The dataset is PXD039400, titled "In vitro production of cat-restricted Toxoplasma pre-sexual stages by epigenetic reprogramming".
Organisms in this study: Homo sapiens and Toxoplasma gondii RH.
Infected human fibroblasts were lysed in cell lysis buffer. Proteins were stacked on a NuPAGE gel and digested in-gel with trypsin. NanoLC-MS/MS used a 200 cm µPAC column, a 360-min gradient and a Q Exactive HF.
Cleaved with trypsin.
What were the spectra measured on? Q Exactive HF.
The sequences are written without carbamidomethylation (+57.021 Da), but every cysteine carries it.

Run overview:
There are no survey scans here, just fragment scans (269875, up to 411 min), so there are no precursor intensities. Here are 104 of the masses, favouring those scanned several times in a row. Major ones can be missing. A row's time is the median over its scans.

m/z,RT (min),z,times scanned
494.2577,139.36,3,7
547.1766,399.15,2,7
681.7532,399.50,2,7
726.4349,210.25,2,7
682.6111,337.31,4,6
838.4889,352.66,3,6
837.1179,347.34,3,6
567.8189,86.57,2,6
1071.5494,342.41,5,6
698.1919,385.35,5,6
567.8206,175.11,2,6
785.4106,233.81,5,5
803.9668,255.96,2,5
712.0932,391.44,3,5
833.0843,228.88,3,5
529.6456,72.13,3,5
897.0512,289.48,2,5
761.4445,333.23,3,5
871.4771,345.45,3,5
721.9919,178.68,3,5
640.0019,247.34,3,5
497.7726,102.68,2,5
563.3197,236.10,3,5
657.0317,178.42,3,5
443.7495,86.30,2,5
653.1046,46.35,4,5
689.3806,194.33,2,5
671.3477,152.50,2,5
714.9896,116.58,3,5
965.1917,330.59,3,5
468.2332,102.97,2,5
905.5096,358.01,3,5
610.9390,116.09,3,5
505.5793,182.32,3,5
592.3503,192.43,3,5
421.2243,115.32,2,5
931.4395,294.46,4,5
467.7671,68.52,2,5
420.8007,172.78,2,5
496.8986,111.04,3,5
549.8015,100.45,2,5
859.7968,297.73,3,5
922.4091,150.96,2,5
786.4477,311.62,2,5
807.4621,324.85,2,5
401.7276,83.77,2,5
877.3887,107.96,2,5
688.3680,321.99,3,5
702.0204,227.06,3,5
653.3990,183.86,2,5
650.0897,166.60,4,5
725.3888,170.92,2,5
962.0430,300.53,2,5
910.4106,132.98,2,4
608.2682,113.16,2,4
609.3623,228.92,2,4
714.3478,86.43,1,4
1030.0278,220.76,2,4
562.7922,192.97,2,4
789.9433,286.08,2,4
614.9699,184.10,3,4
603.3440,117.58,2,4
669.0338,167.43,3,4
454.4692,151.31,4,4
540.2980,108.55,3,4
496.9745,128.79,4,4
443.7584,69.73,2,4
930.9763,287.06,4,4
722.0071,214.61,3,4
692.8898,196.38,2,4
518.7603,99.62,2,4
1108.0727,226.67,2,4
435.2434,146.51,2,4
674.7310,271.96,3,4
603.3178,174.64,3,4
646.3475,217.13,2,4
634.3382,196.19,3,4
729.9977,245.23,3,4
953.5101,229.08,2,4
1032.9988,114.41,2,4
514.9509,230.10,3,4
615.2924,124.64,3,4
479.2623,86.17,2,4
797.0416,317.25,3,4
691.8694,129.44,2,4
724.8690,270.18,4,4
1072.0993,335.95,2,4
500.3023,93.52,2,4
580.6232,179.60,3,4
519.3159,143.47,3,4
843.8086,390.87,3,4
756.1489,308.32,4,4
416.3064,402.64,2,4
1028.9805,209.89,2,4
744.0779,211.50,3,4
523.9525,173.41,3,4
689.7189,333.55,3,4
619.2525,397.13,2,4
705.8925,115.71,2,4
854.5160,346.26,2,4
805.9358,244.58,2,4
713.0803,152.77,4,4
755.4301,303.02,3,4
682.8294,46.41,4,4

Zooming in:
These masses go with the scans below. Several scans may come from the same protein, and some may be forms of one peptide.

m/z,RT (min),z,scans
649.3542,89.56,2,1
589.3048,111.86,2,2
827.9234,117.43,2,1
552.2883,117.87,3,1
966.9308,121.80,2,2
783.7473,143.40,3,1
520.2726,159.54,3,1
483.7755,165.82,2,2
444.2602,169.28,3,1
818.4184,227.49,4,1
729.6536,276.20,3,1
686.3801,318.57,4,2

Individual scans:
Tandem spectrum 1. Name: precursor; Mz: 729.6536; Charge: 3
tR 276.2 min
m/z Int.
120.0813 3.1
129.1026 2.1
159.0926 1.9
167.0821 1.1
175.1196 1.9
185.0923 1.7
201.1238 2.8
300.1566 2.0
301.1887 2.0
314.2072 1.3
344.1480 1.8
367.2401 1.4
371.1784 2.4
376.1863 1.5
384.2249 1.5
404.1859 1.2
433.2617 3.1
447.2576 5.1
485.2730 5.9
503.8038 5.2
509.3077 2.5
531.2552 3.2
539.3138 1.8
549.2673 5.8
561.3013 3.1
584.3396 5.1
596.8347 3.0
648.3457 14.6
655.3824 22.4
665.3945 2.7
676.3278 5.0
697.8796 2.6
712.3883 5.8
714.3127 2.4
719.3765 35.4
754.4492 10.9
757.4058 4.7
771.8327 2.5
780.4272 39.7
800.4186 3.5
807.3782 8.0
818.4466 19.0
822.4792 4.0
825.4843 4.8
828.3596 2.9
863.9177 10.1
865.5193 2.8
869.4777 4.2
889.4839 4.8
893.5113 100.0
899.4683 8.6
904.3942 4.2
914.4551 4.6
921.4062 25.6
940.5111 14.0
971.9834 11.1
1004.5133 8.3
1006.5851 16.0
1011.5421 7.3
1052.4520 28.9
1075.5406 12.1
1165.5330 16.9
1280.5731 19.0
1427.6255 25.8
Matches:
- EMGVDDIFDLMNMDEKER | confident
Fragment ions:
* 120.0813 = Imm-F
* 175.1196 = y1
* 344.1480 = int. DDI
* 376.1863 = int. DIF
* 404.1859 = y6^2+
* 561.3013 = y4
* 676.3278 = y5
* 714.3127 = y11^2+
* 807.3782 = y6
* 828.3596 = y13^2+
* 904.3942 = y7-NH3
* 921.4062 = y7
* 1052.4520 = y8
* 1165.5330 = y9
* 1280.5731 = y10
* 1427.6255 = y11

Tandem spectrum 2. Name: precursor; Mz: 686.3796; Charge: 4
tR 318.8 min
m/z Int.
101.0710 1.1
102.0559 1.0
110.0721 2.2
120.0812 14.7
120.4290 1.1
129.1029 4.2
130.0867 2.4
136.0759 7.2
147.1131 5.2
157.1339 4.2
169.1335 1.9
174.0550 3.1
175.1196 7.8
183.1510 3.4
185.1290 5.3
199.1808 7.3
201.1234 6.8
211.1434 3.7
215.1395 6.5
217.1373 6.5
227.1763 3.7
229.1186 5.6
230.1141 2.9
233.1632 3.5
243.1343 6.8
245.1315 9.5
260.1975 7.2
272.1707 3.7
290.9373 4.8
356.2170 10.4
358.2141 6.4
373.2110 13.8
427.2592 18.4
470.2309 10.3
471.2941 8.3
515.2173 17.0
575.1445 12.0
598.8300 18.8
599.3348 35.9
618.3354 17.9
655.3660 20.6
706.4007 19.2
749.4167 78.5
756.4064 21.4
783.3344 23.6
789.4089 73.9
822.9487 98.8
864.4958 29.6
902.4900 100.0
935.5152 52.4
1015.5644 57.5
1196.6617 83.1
Matches:
- ALLEILAASSEFSTLPLRPGEEGTLK | probable
Fragment ions:
* 102.0559 = Imm-E
* 120.0812 = Imm-F
* 129.1029 = y1-H2O
* 130.0867 = y1-NH3
* 147.1131 = y1
* 157.1339 = a2
* 185.1290 = b2
* 201.1234 = y4-NH3^2+
* 230.1141 = int. AAS
* 260.1975 = y2
* 356.2170 = int. LLE
* 427.2592 = b4
* 598.8300 = y11^2+
* 655.3660 = y12^2+
* 749.4167 = y14^2+
* 822.9487 = y15^2+
* 1196.6617 = y11

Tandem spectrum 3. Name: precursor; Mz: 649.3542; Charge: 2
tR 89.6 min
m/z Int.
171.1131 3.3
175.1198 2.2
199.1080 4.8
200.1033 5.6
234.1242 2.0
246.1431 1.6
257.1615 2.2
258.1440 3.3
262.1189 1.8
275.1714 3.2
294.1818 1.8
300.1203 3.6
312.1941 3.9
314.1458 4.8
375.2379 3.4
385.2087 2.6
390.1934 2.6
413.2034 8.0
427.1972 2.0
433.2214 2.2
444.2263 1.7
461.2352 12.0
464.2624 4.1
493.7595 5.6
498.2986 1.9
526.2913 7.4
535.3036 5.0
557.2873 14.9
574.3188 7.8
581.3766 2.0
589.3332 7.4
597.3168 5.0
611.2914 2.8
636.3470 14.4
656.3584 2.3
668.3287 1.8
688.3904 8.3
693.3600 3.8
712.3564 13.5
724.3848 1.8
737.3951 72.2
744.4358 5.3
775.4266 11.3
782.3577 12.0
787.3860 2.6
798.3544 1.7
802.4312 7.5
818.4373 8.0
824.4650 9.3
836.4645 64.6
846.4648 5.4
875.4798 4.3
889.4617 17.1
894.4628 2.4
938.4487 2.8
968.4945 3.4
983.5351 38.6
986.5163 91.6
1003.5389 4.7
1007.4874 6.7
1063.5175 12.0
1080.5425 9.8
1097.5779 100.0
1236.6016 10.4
Matches:
- TPLPSDLIADQK | confident
Fragment ions:
* 171.1131 = a2
* 199.1080 = b2
* 257.1615 = y2-H2O
* 258.1440 = y2-NH3
* 275.1714 = y2
* 294.1818 = b3-H2O
* 300.1203 = int. PSD
* 312.1941 = b3
* 390.1934 = y3
* 413.2034 = int. LPSD
* 461.2352 = y4
* 493.7595 = y9^2+
* 557.2873 = y5-NH3
* 574.3188 = y5
* 724.3848 = b7
* 802.4312 = y7
* 889.4617 = y8
* 968.4945 = y9-H2O
* 986.5163 = y9
Likely co-fragmented peptide: AQNFVTTAAFAR (2+), giving y1 175.1198, b2 200.1033, b3 314.1458, y4 464.2624, y6 636.3470, y7 737.3951, y8 836.4645, y9 983.5351, y10 1097.5779

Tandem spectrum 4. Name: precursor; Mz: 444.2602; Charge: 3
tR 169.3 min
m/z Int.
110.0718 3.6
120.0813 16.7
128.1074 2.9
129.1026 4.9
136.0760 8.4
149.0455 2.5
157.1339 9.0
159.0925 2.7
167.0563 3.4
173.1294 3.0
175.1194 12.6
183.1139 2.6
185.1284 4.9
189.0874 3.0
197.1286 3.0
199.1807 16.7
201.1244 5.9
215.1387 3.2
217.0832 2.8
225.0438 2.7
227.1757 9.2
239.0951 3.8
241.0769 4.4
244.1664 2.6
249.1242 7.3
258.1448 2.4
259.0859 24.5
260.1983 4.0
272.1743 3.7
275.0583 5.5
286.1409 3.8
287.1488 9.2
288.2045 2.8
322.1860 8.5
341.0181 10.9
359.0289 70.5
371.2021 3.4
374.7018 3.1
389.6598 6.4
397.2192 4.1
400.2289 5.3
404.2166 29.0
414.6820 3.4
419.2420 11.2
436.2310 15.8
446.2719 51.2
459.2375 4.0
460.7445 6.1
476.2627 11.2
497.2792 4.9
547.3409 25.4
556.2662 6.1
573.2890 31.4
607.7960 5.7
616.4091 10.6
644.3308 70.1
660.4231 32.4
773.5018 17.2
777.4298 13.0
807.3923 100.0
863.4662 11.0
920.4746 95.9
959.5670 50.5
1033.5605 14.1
Matches:
- ALILLYAHFNR | confident
Fragment ions:
* 110.0718 = Imm-H
* 120.0813 = Imm-F
* 136.0760 = Imm-Y
* 157.1339 = a2
* 175.1194 = y1
* 185.1284 = b2
* 199.1807 = int. LI-CO
* 227.1757 = int. LI
* 287.1488 = y4^2+
* 436.2310 = y3
* 460.7445 = y7^2+
* 556.2662 = y4-NH3
* 573.2890 = y4
* 644.3308 = y5
* 807.3923 = y6
* 920.4746 = y7
* 1033.5605 = y8

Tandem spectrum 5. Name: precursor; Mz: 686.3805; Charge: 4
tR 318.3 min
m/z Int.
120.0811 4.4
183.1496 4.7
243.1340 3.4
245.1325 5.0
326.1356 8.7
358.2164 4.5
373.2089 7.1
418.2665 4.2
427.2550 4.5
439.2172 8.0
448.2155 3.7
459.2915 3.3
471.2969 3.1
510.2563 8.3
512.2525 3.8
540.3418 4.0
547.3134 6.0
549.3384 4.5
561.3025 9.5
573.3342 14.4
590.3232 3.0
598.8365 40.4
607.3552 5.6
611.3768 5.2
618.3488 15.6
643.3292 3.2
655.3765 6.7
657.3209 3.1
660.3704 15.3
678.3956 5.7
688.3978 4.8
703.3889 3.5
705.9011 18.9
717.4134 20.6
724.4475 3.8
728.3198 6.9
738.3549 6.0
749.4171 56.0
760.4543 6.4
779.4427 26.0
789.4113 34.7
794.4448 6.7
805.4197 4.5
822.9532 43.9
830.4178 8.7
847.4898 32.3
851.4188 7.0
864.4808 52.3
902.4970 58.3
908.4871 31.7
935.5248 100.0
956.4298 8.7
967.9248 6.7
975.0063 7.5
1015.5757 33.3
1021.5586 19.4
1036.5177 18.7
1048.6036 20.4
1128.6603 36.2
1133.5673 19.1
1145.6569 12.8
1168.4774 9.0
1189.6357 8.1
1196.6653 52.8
The same precursor as scan 2. Recurring here: that scan's b4, y11, y11^2+, y12^2+, y14^2+ and y15^2+.
Matches:
- ALLEILAASSEFSTLPLRPGEEGTLK | probable
Fragment ions:
* 120.0811 = Imm-F
* 418.2665 = y4
* 427.2550 = b4
* 540.3418 = b5
* 547.3134 = y5
* 590.3232 = y11-NH3^2+
* 598.8365 = y11^2+
* 655.3765 = y12^2+
* 705.9011 = y13^2+
* 749.4171 = y14^2+
* 822.9532 = y15^2+
* 830.4178 = y8
* 1196.6653 = y11
Likely co-fragmented peptide: LMLLLEVISGER (2+), giving b2 245.1325, b3 358.2164, y4 448.2155, b4 471.2969, y5 561.3025, y6 660.3704, y7 789.4113, y8 902.4970, y9 1015.5757, y10 1128.6603

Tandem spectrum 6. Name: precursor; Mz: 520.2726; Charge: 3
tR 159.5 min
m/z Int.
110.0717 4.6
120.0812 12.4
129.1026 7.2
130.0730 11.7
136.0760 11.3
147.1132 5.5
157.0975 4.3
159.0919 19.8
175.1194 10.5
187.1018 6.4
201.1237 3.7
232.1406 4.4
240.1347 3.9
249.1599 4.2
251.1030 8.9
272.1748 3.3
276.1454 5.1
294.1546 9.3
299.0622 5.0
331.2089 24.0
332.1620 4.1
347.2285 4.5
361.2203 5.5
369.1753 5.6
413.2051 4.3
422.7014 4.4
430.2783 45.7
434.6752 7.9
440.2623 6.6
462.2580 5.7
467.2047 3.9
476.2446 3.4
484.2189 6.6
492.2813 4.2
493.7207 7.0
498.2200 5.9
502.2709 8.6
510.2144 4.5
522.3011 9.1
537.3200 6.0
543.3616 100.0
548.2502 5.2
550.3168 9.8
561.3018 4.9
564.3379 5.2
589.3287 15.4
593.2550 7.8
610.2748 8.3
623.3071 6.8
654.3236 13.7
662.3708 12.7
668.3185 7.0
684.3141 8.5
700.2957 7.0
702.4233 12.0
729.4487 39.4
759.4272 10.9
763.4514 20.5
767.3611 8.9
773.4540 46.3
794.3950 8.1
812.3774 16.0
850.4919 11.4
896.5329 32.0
Matches:
- EKEEQWWLVVGR | confident
Fragment ions:
* 159.0919 = Imm-W
* 175.1194 = y1
* 232.1406 = y2
* 240.1347 = b2-H2O
* 331.2089 = y3
* 369.1753 = b3-H2O
* 430.2783 = y4
* 498.2200 = b4-H2O
* 522.3011 = y8^2+
* 543.3616 = y5
* 729.4487 = y6

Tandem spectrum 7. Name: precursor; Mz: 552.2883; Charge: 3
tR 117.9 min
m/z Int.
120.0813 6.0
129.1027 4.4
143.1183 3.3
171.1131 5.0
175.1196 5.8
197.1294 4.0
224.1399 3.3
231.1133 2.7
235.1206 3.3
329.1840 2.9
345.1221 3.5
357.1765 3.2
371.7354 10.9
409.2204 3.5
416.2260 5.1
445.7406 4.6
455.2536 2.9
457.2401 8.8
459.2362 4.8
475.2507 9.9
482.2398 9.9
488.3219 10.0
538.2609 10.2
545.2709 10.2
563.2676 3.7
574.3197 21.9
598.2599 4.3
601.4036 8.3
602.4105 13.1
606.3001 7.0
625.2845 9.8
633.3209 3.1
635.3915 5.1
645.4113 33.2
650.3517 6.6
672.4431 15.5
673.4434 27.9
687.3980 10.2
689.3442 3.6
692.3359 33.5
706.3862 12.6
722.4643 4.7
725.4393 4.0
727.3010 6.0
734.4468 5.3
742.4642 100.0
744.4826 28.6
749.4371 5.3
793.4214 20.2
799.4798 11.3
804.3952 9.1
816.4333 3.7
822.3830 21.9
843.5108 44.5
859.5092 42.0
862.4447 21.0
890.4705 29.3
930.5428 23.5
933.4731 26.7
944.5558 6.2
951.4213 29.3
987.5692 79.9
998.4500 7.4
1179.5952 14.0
Matches:
- QLPHFTDELVEQAK | probable
Fragment ions:
* 120.0813 = Imm-F
* 129.1027 = y1-H2O
* 224.1399 = b2-H2O
* 329.1840 = y3-NH3
* 457.2401 = y4-H2O
* 459.2362 = b4-NH3
* 475.2507 = y4
* 574.3197 = y5
* 606.3001 = b5-NH3
* 687.3980 = y6
* 816.4333 = y7
* 822.3830 = b7-NH3
* 951.4213 = b8-NH3
* 1179.5952 = y10
Likely co-fragmented peptide: GLAGLFEGSPR (2+), giving b2 171.1131, y1 175.1196, y4 416.2260, y5 545.2709, y6 692.3359, y8 862.4447, y9 933.4731

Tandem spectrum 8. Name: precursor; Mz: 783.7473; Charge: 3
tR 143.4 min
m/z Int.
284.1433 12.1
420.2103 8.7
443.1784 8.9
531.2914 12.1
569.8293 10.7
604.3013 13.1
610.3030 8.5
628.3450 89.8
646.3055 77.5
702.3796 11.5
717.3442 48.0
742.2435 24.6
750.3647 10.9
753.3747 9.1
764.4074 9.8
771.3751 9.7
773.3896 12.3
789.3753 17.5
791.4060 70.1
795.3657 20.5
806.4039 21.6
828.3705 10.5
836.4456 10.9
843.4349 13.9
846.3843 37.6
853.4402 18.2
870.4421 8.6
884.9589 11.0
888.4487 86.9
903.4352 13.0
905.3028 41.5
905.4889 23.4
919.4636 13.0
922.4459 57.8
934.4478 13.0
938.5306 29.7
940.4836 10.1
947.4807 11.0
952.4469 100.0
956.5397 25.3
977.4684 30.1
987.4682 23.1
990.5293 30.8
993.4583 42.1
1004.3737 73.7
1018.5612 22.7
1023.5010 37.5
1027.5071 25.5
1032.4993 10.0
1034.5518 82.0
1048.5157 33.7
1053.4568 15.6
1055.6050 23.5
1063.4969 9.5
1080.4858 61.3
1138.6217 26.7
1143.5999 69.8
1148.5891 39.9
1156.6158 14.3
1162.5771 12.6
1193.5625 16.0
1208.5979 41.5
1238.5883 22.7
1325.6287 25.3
Matches:
- LSLNKPTTTVTLSFEAPETDGK | probable
Fragment ions:
* 420.2103 = y4
* 443.1784 = int. PETD
* 569.8293 = b11-H2O^2+
* 646.3055 = y6
* 717.3442 = y7
* 828.3705 = y8-H2O
* 846.3843 = y8
* 888.4487 = y17-H2O^2+
* 938.5306 = b9-H2O
* 956.5397 = b9
* 993.4583 = y9
* 1055.6050 = b10
* 1080.4858 = y10
* 1193.5625 = y11

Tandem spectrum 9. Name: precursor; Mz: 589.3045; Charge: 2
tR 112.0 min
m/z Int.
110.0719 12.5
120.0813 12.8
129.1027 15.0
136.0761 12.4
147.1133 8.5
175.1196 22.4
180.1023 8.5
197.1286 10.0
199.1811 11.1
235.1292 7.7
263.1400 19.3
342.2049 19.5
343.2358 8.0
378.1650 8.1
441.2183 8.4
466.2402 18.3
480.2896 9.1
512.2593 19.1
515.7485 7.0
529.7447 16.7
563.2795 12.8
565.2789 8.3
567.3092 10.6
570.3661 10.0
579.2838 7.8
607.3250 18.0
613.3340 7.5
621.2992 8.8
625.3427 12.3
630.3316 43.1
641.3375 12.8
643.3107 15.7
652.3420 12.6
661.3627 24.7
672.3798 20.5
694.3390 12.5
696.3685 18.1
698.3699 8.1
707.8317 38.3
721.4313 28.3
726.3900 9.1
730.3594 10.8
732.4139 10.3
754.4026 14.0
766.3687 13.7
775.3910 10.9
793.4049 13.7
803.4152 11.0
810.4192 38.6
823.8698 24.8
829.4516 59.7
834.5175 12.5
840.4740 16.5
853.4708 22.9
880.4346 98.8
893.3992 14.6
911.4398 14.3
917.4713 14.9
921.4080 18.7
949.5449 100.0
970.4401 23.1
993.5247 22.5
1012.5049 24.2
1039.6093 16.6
Matches:
- SPISYPNPFR | probable
Fragment ions:
* 120.0813 = Imm-F
* 136.0761 = Imm-Y
* 175.1196 = y1
* 630.3316 = y5
* 793.4049 = y6
* 880.4346 = y7
* 993.5247 = y8
Likely co-fragmented peptide: LLDLLQHPVK (2+), giving y1 147.1133, b3 342.2049, y3 343.2358, y7 834.5175, y8 949.5449

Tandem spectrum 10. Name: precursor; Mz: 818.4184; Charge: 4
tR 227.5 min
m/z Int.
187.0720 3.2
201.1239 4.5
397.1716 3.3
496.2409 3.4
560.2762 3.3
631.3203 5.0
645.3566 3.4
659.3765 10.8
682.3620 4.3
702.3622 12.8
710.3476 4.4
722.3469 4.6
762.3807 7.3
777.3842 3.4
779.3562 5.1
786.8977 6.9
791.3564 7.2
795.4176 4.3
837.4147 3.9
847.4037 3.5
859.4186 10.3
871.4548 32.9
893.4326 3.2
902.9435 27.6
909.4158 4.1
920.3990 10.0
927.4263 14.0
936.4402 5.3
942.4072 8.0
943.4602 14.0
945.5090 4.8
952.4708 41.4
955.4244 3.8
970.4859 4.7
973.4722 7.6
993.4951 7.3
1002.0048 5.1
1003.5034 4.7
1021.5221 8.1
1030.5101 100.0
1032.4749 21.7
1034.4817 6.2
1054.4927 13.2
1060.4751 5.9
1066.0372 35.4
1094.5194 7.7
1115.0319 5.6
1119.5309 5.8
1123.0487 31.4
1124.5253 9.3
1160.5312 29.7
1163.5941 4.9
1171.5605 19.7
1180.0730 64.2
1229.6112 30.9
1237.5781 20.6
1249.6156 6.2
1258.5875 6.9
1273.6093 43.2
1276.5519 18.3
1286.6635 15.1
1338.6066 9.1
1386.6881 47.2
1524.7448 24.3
Matches:
- EVGEVSVLVNNAGVVSGHHLLECPDELIER | confident
Fragment ions:
* 187.0720 = int. GE
* 201.1239 = a2
* 397.1716 = b4-H2O
* 496.2409 = b5-H2O
* 659.3765 = y5
* 762.3807 = y12^2+
* 795.4176 = b8-H2O
* 859.4186 = y14^2+
* 871.4548 = y7
* 902.9435 = y15^2+
* 943.4602 = y16-H2O^2+
* 952.4708 = y16^2+
* 993.4951 = y17-NH3^2+
* 1002.0048 = y17^2+
* 1021.5221 = y18-H2O^2+
* 1030.5101 = y18^2+
* 1066.0372 = y19^2+
* 1123.0487 = y20^2+
* 1160.5312 = y9
* 1171.5605 = y21-NH3^2+
* 1180.0730 = y21^2+
* 1229.6112 = y22^2+
* 1273.6093 = y10
* 1386.6881 = y11

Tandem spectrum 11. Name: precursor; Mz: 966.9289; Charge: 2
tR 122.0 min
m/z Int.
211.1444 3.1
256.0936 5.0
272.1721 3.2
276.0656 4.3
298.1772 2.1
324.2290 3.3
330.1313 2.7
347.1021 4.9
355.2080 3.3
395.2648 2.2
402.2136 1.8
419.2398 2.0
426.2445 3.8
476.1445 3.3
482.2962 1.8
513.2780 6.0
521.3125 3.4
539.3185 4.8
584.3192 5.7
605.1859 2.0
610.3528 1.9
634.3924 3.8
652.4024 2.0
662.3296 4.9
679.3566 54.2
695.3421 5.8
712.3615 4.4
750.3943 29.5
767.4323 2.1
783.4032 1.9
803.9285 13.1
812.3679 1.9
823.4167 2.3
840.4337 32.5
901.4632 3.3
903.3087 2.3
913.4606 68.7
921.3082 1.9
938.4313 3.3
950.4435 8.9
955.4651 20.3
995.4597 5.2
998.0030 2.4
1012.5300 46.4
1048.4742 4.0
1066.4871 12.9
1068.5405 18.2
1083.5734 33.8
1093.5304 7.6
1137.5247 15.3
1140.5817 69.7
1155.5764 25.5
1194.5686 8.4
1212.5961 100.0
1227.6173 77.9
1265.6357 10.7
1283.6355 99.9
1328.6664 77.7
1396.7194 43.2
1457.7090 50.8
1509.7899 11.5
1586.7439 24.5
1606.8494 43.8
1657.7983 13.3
Matches:
- DCAEETSGAVYAPYFPR | confident
Fragment ions:
* 272.1721 = y2
* 276.0656 = b2
* 330.1313 = int. AEE
* 347.1021 = b3
* 402.2136 = y3-NH3
* 419.2398 = y3
* 476.1445 = b4
* 605.1859 = b5
* 662.3296 = y5-NH3
* 679.3566 = y5
* 750.3943 = y6
* 903.3087 = b9-H2O
* 913.4606 = y7
* 1012.5300 = y8
* 1083.5734 = y9
* 1140.5817 = y10
* 1227.6173 = y11
* 1328.6664 = y12
* 1457.7090 = y13
* 1586.7439 = y14
* 1657.7983 = y15

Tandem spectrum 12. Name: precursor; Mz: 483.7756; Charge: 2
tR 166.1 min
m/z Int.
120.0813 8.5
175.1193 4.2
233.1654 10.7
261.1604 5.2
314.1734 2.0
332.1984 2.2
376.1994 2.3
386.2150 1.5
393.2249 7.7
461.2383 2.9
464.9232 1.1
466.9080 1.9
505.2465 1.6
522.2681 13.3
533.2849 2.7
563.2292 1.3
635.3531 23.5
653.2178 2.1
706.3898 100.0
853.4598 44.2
Matches:
- LFALEFAR | confident
Fragment ions:
* 120.0813 = Imm-F
* 175.1193 = y1
* 233.1654 = a2
* 261.1604 = b2
* 314.1734 = int. ALE
* 332.1984 = b3
* 376.1994 = y3-NH3
* 393.2249 = y3
* 461.2383 = int. FALE
* 505.2465 = y4-NH3
* 522.2681 = y4
* 635.3531 = y5
* 706.3898 = y6
* 853.4598 = y7

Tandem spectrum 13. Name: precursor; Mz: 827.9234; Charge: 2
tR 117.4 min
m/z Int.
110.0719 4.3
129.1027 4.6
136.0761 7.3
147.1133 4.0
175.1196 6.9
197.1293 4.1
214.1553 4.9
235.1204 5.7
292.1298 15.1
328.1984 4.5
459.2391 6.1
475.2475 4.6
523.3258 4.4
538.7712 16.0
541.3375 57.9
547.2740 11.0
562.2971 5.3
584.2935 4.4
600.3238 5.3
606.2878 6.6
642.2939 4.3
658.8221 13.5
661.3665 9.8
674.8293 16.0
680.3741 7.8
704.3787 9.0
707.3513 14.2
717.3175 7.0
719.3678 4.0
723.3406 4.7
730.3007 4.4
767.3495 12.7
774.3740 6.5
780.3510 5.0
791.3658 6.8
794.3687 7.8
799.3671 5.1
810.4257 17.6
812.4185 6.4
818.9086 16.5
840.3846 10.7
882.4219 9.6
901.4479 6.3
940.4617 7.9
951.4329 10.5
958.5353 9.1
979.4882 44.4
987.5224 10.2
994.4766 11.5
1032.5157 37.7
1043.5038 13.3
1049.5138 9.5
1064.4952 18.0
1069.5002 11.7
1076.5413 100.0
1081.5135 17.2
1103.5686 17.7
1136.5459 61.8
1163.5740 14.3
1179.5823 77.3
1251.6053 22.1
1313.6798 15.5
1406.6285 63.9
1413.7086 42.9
Matches:
- QLPHFTDELVEQAK | probable
Fragment ions:
* 110.0719 = Imm-H
* 129.1027 = y1-H2O
* 147.1133 = y1
* 214.1553 = a2
* 328.1984 = y3-H2O
* 459.2391 = b4-NH3
* 475.2475 = y4
* 658.8221 = y11^2+
* 707.3513 = y12^2+
* 818.9086 = p-H2O^2+
* 951.4329 = b8-NH3
* 1032.5157 = y9
* 1064.4952 = b9-NH3
* 1081.5135 = b9
* 1163.5740 = b10-NH3
* 1179.5823 = y10
* 1413.7086 = y12

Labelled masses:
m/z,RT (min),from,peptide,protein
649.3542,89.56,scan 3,TPLPSDLIADQK,Putative activating signal cointegrator 1 complex subunit 3 family 1 ASCC3L1 (A0A125YK31)
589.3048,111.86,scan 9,SPISYPNPFR,-
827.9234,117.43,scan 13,QLPHFTDELVEQAK,Putative activating signal cointegrator 1 complex subunit 3 family 1 ASCC3L1 (A0A125YK31)
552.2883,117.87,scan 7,QLPHFTDELVEQAK,Putative activating signal cointegrator 1 complex subunit 3 family 1 ASCC3L1 (A0A125YK31)
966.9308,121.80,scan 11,DCAEETSGAVYAPYFPR,Putative activating signal cointegrator 1 complex subunit 3 family 1 ASCC3L1 (A0A125YK31)
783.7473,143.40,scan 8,LSLNKPTTTVTLSFEAPETDGK,Putative activating signal cointegrator 1 complex subunit 3 family 1 ASCC3L1 (A0A125YK31)
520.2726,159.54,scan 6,EKEEQWWLVVGR,Putative activating signal cointegrator 1 complex subunit 3 family 1 ASCC3L1 (A0A125YK31)
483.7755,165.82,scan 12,LFALEFAR,RDH10
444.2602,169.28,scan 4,ALILLYAHFNR,Putative activating signal cointegrator 1 complex subunit 3 family 1 ASCC3L1 (A0A125YK31)
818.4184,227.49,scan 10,EVGEVSVLVNNAGVVSGHHLLECPDELIER,RDH10
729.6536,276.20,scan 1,EMGVDDIFDLMNMDEKER,Putative activating signal cointegrator 1 complex subunit 3 family 1 ASCC3L1 (A0A125YK31)
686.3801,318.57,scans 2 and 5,ALLEILAASSEFSTLPLRPGEEGTLK,Putative activating signal cointegrator 1 complex subunit 3 family 1 ASCC3L1 (A0A125YK31)

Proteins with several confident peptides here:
- Scans 1, 2, 3, 4, 5, 6, 7, 8, 11 and 13: 8 peptides of Putative activating signal cointegrator 1 complex subunit 3 family 1 ASCC3L1 (BN1205_063760, A0A125YK31, Toxoplasma gondii). These scans cover residues 1907-1932, 1956-1978, 2036-2067, 2119-2147 and 2159-2180 of its 2207 residues.
- Scans 10 and 12: 2 peptides of Retinol dehydrogenase 10 (RDH10, Q8IZV5, Homo sapiens). These scans cover residues 51-58 and 135-164 of its 341 residues.